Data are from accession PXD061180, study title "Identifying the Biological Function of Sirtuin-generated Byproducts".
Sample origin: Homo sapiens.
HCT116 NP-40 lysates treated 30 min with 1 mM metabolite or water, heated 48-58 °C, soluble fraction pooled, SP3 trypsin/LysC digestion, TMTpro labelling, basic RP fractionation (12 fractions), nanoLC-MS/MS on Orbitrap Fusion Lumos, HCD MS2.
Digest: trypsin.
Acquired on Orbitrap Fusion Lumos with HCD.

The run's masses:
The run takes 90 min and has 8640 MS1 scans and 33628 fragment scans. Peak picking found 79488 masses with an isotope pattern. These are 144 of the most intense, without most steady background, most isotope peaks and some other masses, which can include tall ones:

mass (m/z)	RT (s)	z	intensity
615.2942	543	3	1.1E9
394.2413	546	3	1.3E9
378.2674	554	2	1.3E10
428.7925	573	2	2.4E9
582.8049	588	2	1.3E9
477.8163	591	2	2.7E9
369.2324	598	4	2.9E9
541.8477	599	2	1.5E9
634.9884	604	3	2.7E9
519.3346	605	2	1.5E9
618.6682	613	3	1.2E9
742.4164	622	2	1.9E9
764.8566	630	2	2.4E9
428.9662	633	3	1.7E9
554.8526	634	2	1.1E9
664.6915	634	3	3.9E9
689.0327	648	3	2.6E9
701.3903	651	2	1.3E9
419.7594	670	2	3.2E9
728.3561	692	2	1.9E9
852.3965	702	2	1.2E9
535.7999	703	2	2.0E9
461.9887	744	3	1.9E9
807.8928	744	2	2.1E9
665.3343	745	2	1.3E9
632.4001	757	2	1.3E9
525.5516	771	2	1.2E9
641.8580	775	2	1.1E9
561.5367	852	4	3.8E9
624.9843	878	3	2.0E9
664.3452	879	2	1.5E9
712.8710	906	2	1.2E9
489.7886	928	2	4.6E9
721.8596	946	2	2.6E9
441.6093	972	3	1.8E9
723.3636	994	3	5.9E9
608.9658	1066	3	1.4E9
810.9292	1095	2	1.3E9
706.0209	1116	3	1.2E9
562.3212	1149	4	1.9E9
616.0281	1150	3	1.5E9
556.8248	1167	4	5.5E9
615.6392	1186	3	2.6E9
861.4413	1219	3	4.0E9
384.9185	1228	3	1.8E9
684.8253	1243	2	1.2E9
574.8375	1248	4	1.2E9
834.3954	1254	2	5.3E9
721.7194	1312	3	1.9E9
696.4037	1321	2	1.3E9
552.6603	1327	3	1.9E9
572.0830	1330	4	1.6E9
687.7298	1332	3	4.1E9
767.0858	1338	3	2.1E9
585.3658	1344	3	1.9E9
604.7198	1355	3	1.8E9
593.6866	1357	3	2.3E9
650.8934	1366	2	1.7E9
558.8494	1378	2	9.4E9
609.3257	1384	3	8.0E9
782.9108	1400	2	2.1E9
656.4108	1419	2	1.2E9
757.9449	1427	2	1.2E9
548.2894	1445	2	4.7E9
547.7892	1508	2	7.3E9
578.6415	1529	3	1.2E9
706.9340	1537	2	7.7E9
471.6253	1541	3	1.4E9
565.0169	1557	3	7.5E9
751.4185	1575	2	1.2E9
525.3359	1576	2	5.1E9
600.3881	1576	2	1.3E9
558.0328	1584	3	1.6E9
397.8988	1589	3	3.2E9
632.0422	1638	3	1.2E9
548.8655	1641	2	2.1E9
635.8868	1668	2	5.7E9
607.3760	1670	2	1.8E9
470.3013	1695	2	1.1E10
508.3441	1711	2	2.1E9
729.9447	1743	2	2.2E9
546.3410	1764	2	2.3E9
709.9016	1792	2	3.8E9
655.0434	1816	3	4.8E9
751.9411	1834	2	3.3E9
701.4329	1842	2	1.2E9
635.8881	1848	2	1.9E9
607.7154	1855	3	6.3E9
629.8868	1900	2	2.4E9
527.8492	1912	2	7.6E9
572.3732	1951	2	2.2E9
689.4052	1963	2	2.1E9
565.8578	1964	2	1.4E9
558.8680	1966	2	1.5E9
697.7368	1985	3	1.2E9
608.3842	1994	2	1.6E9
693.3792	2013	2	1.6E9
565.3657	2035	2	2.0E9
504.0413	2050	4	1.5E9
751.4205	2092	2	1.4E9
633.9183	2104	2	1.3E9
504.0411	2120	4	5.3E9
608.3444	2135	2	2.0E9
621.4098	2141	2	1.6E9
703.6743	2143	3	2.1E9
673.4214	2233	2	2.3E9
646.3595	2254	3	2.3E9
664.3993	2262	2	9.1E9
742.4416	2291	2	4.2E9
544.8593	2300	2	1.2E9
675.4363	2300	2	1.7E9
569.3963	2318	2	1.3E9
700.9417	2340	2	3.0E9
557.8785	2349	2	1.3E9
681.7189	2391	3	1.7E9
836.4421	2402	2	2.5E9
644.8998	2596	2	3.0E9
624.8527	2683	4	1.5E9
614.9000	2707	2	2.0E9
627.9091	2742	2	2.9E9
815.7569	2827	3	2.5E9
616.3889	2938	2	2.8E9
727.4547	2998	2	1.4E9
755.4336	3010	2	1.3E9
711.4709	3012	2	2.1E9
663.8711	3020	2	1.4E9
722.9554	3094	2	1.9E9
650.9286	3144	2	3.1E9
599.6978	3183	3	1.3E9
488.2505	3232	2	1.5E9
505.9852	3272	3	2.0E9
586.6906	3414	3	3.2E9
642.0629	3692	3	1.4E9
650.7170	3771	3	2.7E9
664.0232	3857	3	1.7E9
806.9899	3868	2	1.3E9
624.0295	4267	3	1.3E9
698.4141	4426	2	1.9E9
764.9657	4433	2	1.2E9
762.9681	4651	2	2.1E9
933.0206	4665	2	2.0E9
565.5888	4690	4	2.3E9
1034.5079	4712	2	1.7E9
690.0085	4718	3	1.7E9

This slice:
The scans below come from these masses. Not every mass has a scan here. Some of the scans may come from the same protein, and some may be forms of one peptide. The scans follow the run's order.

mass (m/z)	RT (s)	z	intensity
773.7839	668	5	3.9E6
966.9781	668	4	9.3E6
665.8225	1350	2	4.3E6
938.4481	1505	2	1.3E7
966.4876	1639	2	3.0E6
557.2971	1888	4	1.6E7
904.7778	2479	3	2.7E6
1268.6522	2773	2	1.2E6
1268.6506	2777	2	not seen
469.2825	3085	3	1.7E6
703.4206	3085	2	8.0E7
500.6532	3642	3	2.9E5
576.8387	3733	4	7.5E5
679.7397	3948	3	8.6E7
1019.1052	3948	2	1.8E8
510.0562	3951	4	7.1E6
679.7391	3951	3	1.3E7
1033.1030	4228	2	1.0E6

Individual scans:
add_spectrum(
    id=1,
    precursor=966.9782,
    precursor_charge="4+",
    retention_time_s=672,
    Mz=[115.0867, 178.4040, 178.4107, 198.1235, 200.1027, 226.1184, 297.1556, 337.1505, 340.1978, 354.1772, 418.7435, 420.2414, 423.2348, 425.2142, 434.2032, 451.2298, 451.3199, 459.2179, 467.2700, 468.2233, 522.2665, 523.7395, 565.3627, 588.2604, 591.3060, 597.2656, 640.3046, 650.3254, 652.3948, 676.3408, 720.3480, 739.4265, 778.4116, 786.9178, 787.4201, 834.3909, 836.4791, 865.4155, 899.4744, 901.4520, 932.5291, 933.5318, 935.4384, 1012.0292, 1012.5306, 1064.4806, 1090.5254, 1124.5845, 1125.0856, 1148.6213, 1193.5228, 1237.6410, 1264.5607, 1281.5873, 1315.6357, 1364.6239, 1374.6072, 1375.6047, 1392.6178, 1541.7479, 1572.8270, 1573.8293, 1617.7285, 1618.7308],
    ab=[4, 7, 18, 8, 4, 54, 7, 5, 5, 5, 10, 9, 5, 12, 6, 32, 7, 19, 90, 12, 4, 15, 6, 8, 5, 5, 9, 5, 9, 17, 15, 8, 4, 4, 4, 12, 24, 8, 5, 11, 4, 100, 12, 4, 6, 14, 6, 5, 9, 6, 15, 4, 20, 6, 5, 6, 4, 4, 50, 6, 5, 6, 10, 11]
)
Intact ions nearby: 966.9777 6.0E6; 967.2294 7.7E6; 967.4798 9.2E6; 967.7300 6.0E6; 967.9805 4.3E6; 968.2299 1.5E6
Peptide: [+304.2071]-DGGGENTEEAQPQPQPQPQPQAQSQPPSSNK[+304.2071] - confident
Annotated peaks:
- QP-CO internal, 198.1235
- AQ internal, 200.1027
- QP internal, 226.1184
- AQP internal, 297.1556
- QPQ internal, 354.1772
- y5^2, 418.7435
- b1, 420.2414
- AQPQ internal, 425.2142
- QPQP internal, 451.2298
- y1, 451.3199
- y6^2, 467.2700
- PQPQA internal, 522.2665
- y2, 565.3627
- b4, 591.3060
- PQAQSQ internal, 640.3046
- PQPQAQ internal, 650.3254
- y3, 652.3948
- PQPQPQ internal, 676.3408
- b5, 720.3480
- y4, 739.4265
- y12-NH3^2, 778.4116
- y12^2, 786.9178
- y12^2 isotope, 787.4201
- b6, 834.3909
- y5, 836.4791
- y14^2, 899.4744
- y6, 933.5318
- b7, 935.4384
- y16^2, 1012.0292
- y16^2 isotope, 1012.5306
- b8, 1064.4806
- y18^2, 1124.5845
- y18^2 isotope, 1125.0856
- y8, 1148.6213
- b9, 1193.5228
- b10, 1264.5607
- a11, 1364.6239
- b11-H2O, 1374.6072
- b11-NH3, 1375.6047
- b11, 1392.6178
- y12, 1572.8270
- y12 isotope, 1573.8293
- b13, 1617.7285
- b13 isotope, 1618.7308

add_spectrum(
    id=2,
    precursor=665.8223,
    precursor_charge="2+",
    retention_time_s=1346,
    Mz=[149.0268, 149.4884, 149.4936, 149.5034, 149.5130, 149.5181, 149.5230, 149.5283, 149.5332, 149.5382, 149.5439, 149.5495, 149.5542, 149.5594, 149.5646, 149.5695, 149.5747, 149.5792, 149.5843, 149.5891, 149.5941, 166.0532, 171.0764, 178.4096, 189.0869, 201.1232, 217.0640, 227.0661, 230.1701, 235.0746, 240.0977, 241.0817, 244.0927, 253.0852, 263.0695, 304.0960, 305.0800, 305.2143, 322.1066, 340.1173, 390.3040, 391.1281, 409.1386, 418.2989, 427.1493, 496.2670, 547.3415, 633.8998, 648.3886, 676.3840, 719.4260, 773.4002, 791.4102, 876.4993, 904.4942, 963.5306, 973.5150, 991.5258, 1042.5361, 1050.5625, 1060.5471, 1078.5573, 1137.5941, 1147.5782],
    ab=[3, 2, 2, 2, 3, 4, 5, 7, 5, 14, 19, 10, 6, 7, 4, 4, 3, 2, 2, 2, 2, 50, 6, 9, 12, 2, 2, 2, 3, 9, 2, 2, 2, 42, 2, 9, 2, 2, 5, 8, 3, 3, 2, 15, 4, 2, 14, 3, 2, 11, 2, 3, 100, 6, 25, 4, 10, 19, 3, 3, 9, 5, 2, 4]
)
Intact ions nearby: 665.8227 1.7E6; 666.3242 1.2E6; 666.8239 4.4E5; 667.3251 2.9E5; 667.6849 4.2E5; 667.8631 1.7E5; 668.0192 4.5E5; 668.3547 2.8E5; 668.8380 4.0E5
Peptide: [+304.2071]-LEEDISSSM[+15.9949] - confident
Annotated peaks:
- y1, 166.0532
- y2-CH4SO, 189.0869
- IS internal, 201.1232
- y2-H2O, 235.0746
- y2, 253.0852
- intact tag, 305.2143
- y3-H2O, 322.1066
- y3, 340.1173
- a1, 390.3040
- y4-H2O, 409.1386
- b1, 418.2989
- y4, 427.1493
- b2, 547.3415
- a3, 648.3886
- b3, 676.3840
- b4-H2O, 773.4002
- b4, 791.4102
- a5, 876.4993
- b5, 904.4942
- a6, 963.5306
- b6-H2O, 973.5150
- b6, 991.5258
- a7, 1050.5625
- b7-H2O, 1060.5471
- b7, 1078.5573
- b8-H2O, 1147.5782

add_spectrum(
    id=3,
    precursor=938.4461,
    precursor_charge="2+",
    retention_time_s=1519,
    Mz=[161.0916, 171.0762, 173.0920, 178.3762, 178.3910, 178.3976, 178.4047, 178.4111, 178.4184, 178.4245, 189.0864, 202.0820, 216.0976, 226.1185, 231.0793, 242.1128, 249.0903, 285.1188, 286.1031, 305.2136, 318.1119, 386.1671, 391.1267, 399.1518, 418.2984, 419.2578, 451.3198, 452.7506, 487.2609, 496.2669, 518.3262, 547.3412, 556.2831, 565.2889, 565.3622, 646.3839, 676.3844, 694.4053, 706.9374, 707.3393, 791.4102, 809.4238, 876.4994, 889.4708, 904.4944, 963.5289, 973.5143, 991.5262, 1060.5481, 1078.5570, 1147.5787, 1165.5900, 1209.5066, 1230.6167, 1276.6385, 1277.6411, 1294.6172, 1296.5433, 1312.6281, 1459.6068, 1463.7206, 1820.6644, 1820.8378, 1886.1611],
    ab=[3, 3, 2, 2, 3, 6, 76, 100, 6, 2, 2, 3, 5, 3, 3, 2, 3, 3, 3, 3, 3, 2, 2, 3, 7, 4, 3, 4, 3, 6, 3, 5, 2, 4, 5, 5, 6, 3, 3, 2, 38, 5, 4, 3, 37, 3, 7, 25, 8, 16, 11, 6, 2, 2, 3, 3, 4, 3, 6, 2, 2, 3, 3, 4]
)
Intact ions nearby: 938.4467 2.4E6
Against scan 2, the neutral mass is about 545.25 Da heavier. The peaks in common include scan 2's b1, b2, b3, b4, b5, b6 and b7.
Peptide: [+304.2071]-LEEDISSSM[+15.9949]TNSTAA - confident
Annotated peaks:
- y2, 161.0916
- intact tag, 305.2136
- b1, 418.2984
- b2, 547.3412
- b3, 676.3844
- b4, 791.4102
- a5, 876.4994
- b5, 904.4944
- a6, 963.5289
- b6-H2O, 973.5143
- b6, 991.5262
- b7-H2O, 1060.5481
- b7, 1078.5570
- b8-H2O, 1147.5787
- b8, 1165.5900
- b9-H2O, 1294.6172
- b9, 1312.6281
- b11-CH4SO, 1463.7206

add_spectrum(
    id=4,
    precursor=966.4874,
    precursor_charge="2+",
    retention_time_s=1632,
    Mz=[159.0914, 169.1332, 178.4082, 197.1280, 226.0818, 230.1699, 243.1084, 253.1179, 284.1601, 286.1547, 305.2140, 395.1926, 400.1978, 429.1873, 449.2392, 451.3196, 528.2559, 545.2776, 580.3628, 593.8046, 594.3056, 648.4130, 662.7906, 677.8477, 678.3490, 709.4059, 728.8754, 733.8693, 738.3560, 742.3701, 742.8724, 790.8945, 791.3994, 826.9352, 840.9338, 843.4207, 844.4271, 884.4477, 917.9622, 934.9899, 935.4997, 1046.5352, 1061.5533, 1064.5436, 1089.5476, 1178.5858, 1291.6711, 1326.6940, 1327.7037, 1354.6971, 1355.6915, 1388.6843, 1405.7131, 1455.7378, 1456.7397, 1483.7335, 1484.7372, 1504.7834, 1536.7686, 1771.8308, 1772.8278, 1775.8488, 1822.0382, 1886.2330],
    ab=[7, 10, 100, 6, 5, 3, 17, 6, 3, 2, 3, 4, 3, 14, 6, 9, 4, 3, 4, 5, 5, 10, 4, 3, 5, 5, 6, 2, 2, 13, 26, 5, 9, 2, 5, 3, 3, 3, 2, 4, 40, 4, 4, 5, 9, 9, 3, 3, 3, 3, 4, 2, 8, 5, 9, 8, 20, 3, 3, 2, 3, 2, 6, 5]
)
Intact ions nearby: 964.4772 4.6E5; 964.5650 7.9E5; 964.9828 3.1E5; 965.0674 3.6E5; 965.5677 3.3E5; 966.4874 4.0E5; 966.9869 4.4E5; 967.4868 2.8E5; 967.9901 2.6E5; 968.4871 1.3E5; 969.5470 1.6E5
Peptide: [+304.2071]-ERPGSEEPPAEPVSF - likely
Annotated peaks:
- y2, 253.1179
- intact tag, 305.2140
- y4, 449.2392
- b7^2, 545.2776
- b8^2, 593.8046
- b8^2 isotope, 594.3056
- b10^2, 677.8477
- b10^2 isotope, 678.3490
- b11^2, 742.3701
- b12^2, 790.8945
- y8, 843.4207
- y8 isotope, 844.4271
- a7, 1061.5533
- b7, 1089.5476
- a10, 1326.6940
- a10 isotope, 1327.7037
- b10, 1354.6971
- b10 isotope, 1355.6915
- a11, 1455.7378
- b11, 1483.7335

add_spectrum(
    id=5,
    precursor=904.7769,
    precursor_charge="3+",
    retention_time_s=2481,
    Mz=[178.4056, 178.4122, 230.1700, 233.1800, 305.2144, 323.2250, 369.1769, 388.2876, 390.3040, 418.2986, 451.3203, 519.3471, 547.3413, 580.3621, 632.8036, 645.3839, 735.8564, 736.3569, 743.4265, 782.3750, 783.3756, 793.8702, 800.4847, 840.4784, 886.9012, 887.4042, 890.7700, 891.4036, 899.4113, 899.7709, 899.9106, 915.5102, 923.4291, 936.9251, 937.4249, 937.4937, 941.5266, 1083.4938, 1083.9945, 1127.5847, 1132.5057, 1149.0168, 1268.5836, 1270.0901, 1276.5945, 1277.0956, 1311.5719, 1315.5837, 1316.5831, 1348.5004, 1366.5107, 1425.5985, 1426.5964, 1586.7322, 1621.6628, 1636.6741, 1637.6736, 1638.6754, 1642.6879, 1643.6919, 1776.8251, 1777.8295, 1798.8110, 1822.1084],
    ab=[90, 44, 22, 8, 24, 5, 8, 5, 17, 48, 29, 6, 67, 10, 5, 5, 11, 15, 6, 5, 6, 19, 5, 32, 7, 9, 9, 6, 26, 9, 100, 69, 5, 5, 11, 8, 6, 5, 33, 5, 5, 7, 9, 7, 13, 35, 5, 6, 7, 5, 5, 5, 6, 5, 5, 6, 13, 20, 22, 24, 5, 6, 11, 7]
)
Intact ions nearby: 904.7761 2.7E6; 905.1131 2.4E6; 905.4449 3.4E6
Peptide: [+304.2071]-IEPGVDPDDTYNETPYEK[+304.2071] with a sodium ion in place of a proton (+21.982 Da) (unlocalised) - probable
Annotated peaks:
- intact tag, 305.2144
- PGVD internal, 369.1769
- a1, 390.3040
- b1, 418.2986
- y1, 451.3203
- a2, 519.3471
- b2, 547.3413
- y2, 580.3621
- y3, 743.4265
- b5, 800.4847
- y4, 840.4784
- y12^2, 899.4113
- b6, 915.5102
- y5, 941.5266
- y16^2, 1083.4938
- b8, 1127.5847

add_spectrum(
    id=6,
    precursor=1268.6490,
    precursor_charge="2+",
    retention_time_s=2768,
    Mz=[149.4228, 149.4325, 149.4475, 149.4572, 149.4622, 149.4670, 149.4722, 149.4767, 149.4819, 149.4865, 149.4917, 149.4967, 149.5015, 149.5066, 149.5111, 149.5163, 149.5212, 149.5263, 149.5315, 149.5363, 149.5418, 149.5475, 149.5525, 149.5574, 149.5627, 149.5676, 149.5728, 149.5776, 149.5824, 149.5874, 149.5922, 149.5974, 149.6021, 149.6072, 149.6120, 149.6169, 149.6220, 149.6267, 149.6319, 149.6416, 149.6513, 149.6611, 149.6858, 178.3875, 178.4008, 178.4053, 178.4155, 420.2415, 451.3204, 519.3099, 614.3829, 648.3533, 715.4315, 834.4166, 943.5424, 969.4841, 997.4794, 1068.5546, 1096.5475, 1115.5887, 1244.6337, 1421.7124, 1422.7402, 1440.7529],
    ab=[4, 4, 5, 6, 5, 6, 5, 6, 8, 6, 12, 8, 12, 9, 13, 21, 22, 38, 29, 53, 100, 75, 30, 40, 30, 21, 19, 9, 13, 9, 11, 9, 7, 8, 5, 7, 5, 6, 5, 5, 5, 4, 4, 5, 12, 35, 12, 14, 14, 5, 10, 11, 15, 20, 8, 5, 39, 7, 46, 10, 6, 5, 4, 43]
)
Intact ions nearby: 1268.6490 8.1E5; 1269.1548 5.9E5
Peptide: [+304.2071]-DVEGEYVPVEGDEVTYK[+304.2071] - confident
Annotated peaks:
- b1, 420.2415
- y1, 451.3204
- b2, 519.3099
- y2, 614.3829
- b3, 648.3533
- y3, 715.4315
- b5, 834.4166
- y5, 943.5424
- a6, 969.4841
- b6, 997.4794
- a7, 1068.5546
- b7, 1096.5475
- y7, 1115.5887
- y8, 1244.6337
- b10, 1421.7124
- y10-H2O, 1422.7402
- y10, 1440.7529

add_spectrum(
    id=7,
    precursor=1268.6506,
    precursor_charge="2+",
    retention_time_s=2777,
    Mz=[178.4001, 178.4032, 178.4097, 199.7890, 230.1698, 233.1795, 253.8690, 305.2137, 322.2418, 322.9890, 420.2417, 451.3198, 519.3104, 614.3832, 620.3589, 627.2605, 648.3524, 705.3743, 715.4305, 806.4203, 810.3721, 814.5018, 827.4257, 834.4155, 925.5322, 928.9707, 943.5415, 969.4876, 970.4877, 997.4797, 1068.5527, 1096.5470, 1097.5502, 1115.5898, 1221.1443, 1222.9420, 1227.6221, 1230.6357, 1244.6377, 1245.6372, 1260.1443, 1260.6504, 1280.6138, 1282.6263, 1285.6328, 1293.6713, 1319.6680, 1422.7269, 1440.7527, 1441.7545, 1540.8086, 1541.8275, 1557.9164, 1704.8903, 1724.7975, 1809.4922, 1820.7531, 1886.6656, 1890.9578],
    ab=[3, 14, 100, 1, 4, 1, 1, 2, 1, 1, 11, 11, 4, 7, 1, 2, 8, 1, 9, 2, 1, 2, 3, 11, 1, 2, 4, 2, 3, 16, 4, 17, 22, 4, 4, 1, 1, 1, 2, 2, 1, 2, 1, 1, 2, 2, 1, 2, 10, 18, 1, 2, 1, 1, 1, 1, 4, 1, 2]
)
Same precursor as scan 6 and at about the same time. Shared peaks include that scan's b7, y1, y2, y3, y5, y7, y8 and y10.
Peptide: [+304.2071]-DVEGEYVPVEGDEVTYK[+304.2071] - confident
Annotated peaks:
- intact tag, 305.2137
- b1, 420.2417
- y1, 451.3198
- b2, 519.3104
- y2, 614.3832
- a3, 620.3589
- PVEGDE internal, 627.2605
- b3, 648.3524
- b4, 705.3743
- y3, 715.4305
- a5, 806.4203
- y4, 814.5018
- b5, 834.4155
- y5-H2O, 925.5322
- y5, 943.5415
- a6, 969.4876
- b6, 997.4797
- a7, 1068.5527
- b7, 1096.5470
- b7 isotope, 1097.5502
- y7, 1115.5898
- y8, 1244.6377
- y8 isotope, 1245.6372
- precursor-NH3^2, 1260.1443
- precursor-NH3^2 isotope, 1260.6504
- y10, 1440.7527

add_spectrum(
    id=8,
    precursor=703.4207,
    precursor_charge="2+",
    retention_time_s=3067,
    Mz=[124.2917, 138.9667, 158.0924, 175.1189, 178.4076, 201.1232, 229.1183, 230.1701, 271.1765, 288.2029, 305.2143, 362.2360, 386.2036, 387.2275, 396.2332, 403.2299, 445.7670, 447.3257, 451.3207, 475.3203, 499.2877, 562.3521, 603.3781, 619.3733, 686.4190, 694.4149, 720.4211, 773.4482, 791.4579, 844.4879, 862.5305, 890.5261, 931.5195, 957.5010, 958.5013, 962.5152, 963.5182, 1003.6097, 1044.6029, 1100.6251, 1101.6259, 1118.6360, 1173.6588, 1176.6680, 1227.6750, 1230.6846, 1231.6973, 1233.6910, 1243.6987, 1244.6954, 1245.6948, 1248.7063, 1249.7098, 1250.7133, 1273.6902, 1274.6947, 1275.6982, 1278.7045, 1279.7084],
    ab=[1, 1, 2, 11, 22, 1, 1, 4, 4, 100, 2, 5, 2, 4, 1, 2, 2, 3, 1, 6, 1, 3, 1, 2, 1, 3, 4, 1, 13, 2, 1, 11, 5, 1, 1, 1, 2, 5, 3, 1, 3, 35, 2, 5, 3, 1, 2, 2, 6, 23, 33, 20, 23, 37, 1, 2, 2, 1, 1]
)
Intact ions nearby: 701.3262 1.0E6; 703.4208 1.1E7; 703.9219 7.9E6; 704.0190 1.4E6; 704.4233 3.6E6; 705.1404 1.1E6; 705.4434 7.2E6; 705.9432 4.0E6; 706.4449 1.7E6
Peptide: [+304.2071]-GLSGTAVLDLR - confident
Annotated peaks:
- y1-NH3, 158.0924
- y1, 175.1189
- LS internal, 201.1232
- LD internal, 229.1183
- y2-NH3, 271.1765
- y2, 288.2029
- intact tag, 305.2143
- b1, 362.2360
- y3-NH3, 386.2036
- y3, 403.2299
- a2, 447.3257
- b2, 475.3203
- y4-NH3, 499.2877
- b3, 562.3521
- b4, 619.3733
- y6, 686.4190
- precursor-H2O^2, 694.4149
- b5, 720.4211
- b6-H2O, 773.4482
- b6, 791.4579
- y8, 844.4879
- a7, 862.5305
- b7, 890.5261
- y9, 931.5195
- b8, 1003.6097
- y10, 1044.6029
- b9-H2O, 1100.6251
- b9, 1118.6360

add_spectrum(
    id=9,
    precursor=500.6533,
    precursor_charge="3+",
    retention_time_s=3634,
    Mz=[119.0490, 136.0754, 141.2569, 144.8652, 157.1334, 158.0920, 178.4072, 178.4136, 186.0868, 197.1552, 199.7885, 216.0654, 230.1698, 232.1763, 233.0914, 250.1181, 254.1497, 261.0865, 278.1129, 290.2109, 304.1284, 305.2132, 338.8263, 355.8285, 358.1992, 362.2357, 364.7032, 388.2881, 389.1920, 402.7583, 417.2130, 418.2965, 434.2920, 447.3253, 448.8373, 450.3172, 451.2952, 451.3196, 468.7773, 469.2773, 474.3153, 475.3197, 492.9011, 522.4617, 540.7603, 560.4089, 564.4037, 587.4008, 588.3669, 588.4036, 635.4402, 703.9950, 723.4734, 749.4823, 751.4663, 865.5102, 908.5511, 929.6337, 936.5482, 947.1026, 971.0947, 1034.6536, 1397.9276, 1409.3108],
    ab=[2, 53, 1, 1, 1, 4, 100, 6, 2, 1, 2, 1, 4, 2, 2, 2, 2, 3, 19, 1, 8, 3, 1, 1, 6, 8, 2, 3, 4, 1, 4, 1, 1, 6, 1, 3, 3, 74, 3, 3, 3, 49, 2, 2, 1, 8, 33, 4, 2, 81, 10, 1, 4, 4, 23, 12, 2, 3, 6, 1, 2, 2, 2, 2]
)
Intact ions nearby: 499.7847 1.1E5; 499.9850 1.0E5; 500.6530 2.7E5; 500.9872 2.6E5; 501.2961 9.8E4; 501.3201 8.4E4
Peptide: [+304.2071]-GLIYNALK[+304.2071] - confident
Annotated peaks:
- immonium Y, 136.0754
- NA-CO internal, 158.0920
- NA internal, 186.0868
- YN-CO internal, 250.1181
- YN internal, 278.1129
- intact tag, 305.2132
- b1, 362.2357
- y1-NH3, 434.2920
- a2, 447.3253
- y1, 451.3196
- b2, 475.3197
- a3, 560.4089
- y2, 564.4037
- b3, 588.4036
- y3, 635.4402
- a4, 723.4734
- y4, 749.4823
- b4, 751.4663
- b5, 865.5102
- a6, 908.5511
- b6, 936.5482

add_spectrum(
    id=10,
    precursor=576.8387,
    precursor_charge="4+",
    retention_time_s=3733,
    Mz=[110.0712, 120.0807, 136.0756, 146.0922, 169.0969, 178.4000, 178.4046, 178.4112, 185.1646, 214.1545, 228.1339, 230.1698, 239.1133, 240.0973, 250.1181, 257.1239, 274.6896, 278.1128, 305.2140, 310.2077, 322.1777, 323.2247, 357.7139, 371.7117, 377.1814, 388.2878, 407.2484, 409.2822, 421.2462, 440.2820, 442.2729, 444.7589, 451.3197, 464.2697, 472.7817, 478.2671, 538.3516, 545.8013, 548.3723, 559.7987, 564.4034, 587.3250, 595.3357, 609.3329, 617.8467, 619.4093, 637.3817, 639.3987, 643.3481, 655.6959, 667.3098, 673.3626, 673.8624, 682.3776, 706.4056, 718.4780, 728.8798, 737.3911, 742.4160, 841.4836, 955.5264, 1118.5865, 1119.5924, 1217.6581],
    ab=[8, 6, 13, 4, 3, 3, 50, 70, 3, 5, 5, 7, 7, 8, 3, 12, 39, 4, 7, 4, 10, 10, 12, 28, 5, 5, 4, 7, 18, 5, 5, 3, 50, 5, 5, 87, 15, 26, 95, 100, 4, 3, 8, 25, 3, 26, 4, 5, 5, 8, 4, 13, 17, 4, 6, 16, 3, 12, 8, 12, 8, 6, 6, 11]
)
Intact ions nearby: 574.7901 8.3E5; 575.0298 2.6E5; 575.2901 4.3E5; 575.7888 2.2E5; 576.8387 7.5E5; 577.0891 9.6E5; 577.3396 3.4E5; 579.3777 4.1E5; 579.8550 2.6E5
Peptide: [+304.2071]-HSNVVNYVQQIVAPK[+304.2071] - confident
Annotated peaks:
- immonium H, 110.0712
- immonium Y, 136.0756
- AP internal, 169.0969
- VQ internal, 228.1339
- NY-CO internal, 250.1181
- QQ internal, 257.1239
- y2^2, 274.6896
- NY internal, 278.1128
- intact tag, 305.2140
- y3^2, 310.2077
- b3^2, 322.1777
- b4^2, 371.7117
- VNY internal, 377.1814
- b5^2, 421.2462
- b1, 442.2729
- y1, 451.3197
- b6^2, 478.2671
- y2, 548.3723
- b7^2, 559.7987
- b8^2, 609.3329
- y3, 619.4093
- b3, 643.3481
- b9^2, 673.3626
- b9^2 isotope, 673.8624
- y4, 718.4780
- b10-NH3^2, 728.8798
- b10^2, 737.3911
- b4, 742.4160
- b5, 841.4836
- b6, 955.5264
- b7, 1118.5865
- b7 isotope, 1119.5924
- b8, 1217.6581

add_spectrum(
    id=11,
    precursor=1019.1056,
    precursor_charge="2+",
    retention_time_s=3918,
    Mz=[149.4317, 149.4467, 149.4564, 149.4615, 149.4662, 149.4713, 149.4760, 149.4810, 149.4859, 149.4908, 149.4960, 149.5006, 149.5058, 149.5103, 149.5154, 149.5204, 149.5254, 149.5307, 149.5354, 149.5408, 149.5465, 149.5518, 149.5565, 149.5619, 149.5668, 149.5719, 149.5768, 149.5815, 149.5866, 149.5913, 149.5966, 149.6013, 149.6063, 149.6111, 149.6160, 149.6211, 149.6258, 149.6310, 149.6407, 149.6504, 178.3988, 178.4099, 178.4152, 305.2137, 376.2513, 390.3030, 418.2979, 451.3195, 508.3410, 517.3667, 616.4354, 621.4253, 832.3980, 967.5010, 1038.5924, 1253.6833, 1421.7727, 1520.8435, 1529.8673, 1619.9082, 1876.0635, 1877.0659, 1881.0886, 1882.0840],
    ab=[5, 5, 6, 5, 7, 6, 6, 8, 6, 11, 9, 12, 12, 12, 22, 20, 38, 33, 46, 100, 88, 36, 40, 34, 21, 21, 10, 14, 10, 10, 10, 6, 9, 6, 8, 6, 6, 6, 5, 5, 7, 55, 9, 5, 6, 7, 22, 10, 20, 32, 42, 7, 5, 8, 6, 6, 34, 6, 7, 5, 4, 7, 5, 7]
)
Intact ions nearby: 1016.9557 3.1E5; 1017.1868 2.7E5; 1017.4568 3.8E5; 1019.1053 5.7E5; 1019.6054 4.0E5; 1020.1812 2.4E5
Peptide: [+304.2071]-LVVPASQC[+57.0215]GSLIGK[+304.2071] - confident
Annotated peaks:
- intact tag, 305.2137
- a1, 390.3030
- b1, 418.2979
- y1, 451.3195
- y2, 508.3410
- b2, 517.3667
- b3, 616.4354
- y3, 621.4253
- y7, 1038.5924
- y9, 1253.6833
- y11, 1421.7727
- y12, 1520.8435
- b12, 1529.8673
- y13, 1619.9082

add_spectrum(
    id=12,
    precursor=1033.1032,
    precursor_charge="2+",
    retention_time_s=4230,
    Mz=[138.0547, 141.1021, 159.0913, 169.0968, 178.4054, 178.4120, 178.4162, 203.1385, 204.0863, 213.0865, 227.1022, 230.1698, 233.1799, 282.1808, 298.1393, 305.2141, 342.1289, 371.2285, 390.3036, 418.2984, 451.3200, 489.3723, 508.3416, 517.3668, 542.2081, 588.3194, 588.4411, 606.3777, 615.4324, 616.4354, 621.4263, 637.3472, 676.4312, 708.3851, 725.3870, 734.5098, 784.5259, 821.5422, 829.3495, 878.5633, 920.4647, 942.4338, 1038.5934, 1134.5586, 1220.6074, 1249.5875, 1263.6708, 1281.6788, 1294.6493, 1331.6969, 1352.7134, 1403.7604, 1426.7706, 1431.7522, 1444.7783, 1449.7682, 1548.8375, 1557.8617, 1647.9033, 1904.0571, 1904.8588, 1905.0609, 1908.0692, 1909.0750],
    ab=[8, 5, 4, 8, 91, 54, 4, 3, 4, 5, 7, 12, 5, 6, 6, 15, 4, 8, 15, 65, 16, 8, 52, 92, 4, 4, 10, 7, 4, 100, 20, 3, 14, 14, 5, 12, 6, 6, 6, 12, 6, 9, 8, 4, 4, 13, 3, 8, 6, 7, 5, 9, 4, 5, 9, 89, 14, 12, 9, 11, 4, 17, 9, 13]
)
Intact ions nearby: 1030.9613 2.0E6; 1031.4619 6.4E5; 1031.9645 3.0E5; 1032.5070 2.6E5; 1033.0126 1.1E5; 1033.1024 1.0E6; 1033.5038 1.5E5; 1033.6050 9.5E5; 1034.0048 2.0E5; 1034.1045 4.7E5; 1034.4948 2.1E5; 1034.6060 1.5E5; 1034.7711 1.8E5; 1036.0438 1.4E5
Compared with scan 11, the neutral mass is about 28.00 Da heavier. Shared peaks include scan 11's b1, b2, b3, y1, y2, y3 and y7. Shifted by that mass: that scan's b12 to 1557.8617, y9 to 1281.6788, y11 to 1449.7682, y12 to 1548.8375, y13 to 1647.9033.
Peptide: [+304.2071]-LVVPAS[+27.9949]QC[+57.0215]GSLIGK[+304.2071] - probable
Annotated peaks:
- PA-CO internal, 141.1021
- PA internal, 169.0968
- intact tag, 305.2141
- GSLI internal, 371.2285
- a1, 390.3036
- b1, 418.2984
- y1, 451.3200
- a2, 489.3723
- y2, 508.3416
- b2, 517.3668
- a3, 588.4411
- b3, 616.4354
- y3, 621.4263
- y11^2, 725.3870
- y4, 734.5098
- b5, 784.5259
- y5, 821.5422
- y6, 878.5633
- y7, 1038.5934
- y9-H2O, 1263.6708
- y9, 1281.6788
- b10, 1331.6969
- y10, 1352.7134
- b11-H2O, 1426.7706
- y11-H2O, 1431.7522
- b11, 1444.7783
- y11, 1449.7682
- y12, 1548.8375
- b12, 1557.8617
- y13, 1647.9033

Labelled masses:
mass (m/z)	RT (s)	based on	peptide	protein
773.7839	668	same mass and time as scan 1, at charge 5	[+304.2071]-DGGGENTEEAQPQPQPQPQPQAQSQPPSSNK[+304.2071]	PPP2R5D
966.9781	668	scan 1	[+304.2071]-DGGGENTEEAQPQPQPQPQPQAQSQPPSSNK[+304.2071]	PPP2R5D
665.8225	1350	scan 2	[+304.2071]-LEEDISSSM[+15.9949]	PCBP2
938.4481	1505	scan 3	[+304.2071]-LEEDISSSM[+15.9949]TNSTAA	PCBP2
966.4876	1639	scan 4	[+304.2071]-ERPGSEEPPAEPVSF (uncertain)	RNPEP, if the peptide is right
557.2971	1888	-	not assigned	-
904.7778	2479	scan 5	[+304.2071]-IEPGVDPDDTYNETPYEK[+304.2071], carrying a sodium ion in place of a proton (+21.982 Da) at an undetermined site	RNPEP
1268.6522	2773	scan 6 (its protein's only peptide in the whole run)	[+304.2071]-DVEGEYVPVEGDEVTYK[+304.2071]	CARHSP1 (rests on one peptide)
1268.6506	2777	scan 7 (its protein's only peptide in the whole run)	[+304.2071]-DVEGEYVPVEGDEVTYK[+304.2071]	CARHSP1 (rests on one peptide)
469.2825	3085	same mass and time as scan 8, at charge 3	[+304.2071]-GLSGTAVLDLR	RNPEP
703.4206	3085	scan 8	[+304.2071]-GLSGTAVLDLR	RNPEP
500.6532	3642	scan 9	[+304.2071]-GLIYNALK[+304.2071]	PPP2R5D (or a close relative)
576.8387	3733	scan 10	[+304.2071]-HSNVVNYVQQIVAPK[+304.2071]	RNPEP
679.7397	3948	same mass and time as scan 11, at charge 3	[+304.2071]-LVVPASQC[+57.0215]GSLIGK[+304.2071]	PCBP2 (or a close relative)
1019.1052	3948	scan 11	[+304.2071]-LVVPASQC[+57.0215]GSLIGK[+304.2071]	PCBP2 (or a close relative)
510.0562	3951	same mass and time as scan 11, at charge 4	[+304.2071]-LVVPASQC[+57.0215]GSLIGK[+304.2071]	PCBP2 (or a close relative)
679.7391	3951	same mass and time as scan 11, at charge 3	[+304.2071]-LVVPASQC[+57.0215]GSLIGK[+304.2071]	PCBP2 (or a close relative)
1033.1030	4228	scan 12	[+304.2071]-LVVPAS[+27.9949]QC[+57.0215]GSLIGK[+304.2071]	PCBP2 (or a close relative)

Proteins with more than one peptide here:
- Scans 1 and 9: 2 peptides of Serine/threonine-protein phosphatase 2A 56 kDa regulatory subunit delta isoform (PPP2R5D, Q14738). These scans cover residues 27-57 and 464-471 of its 602 residues. 1 of the peptides could also come from a close relative.
- Scans 2, 3, 11 and 12: 3 peptides of Poly(rC)-binding protein 2 (PCBP2, Q15366). These scans cover residues 79-93 and 102-115 of its 365 residues. 1 of the peptides could also come from a close relative.
- Scans 5, 8 and 10: 3 peptides of Aminopeptidase B (RNPEP, Q9H4A4). These scans cover residues 58-68, 399-416 and 634-648 of its 650 residues. Scan 4 may belong here too.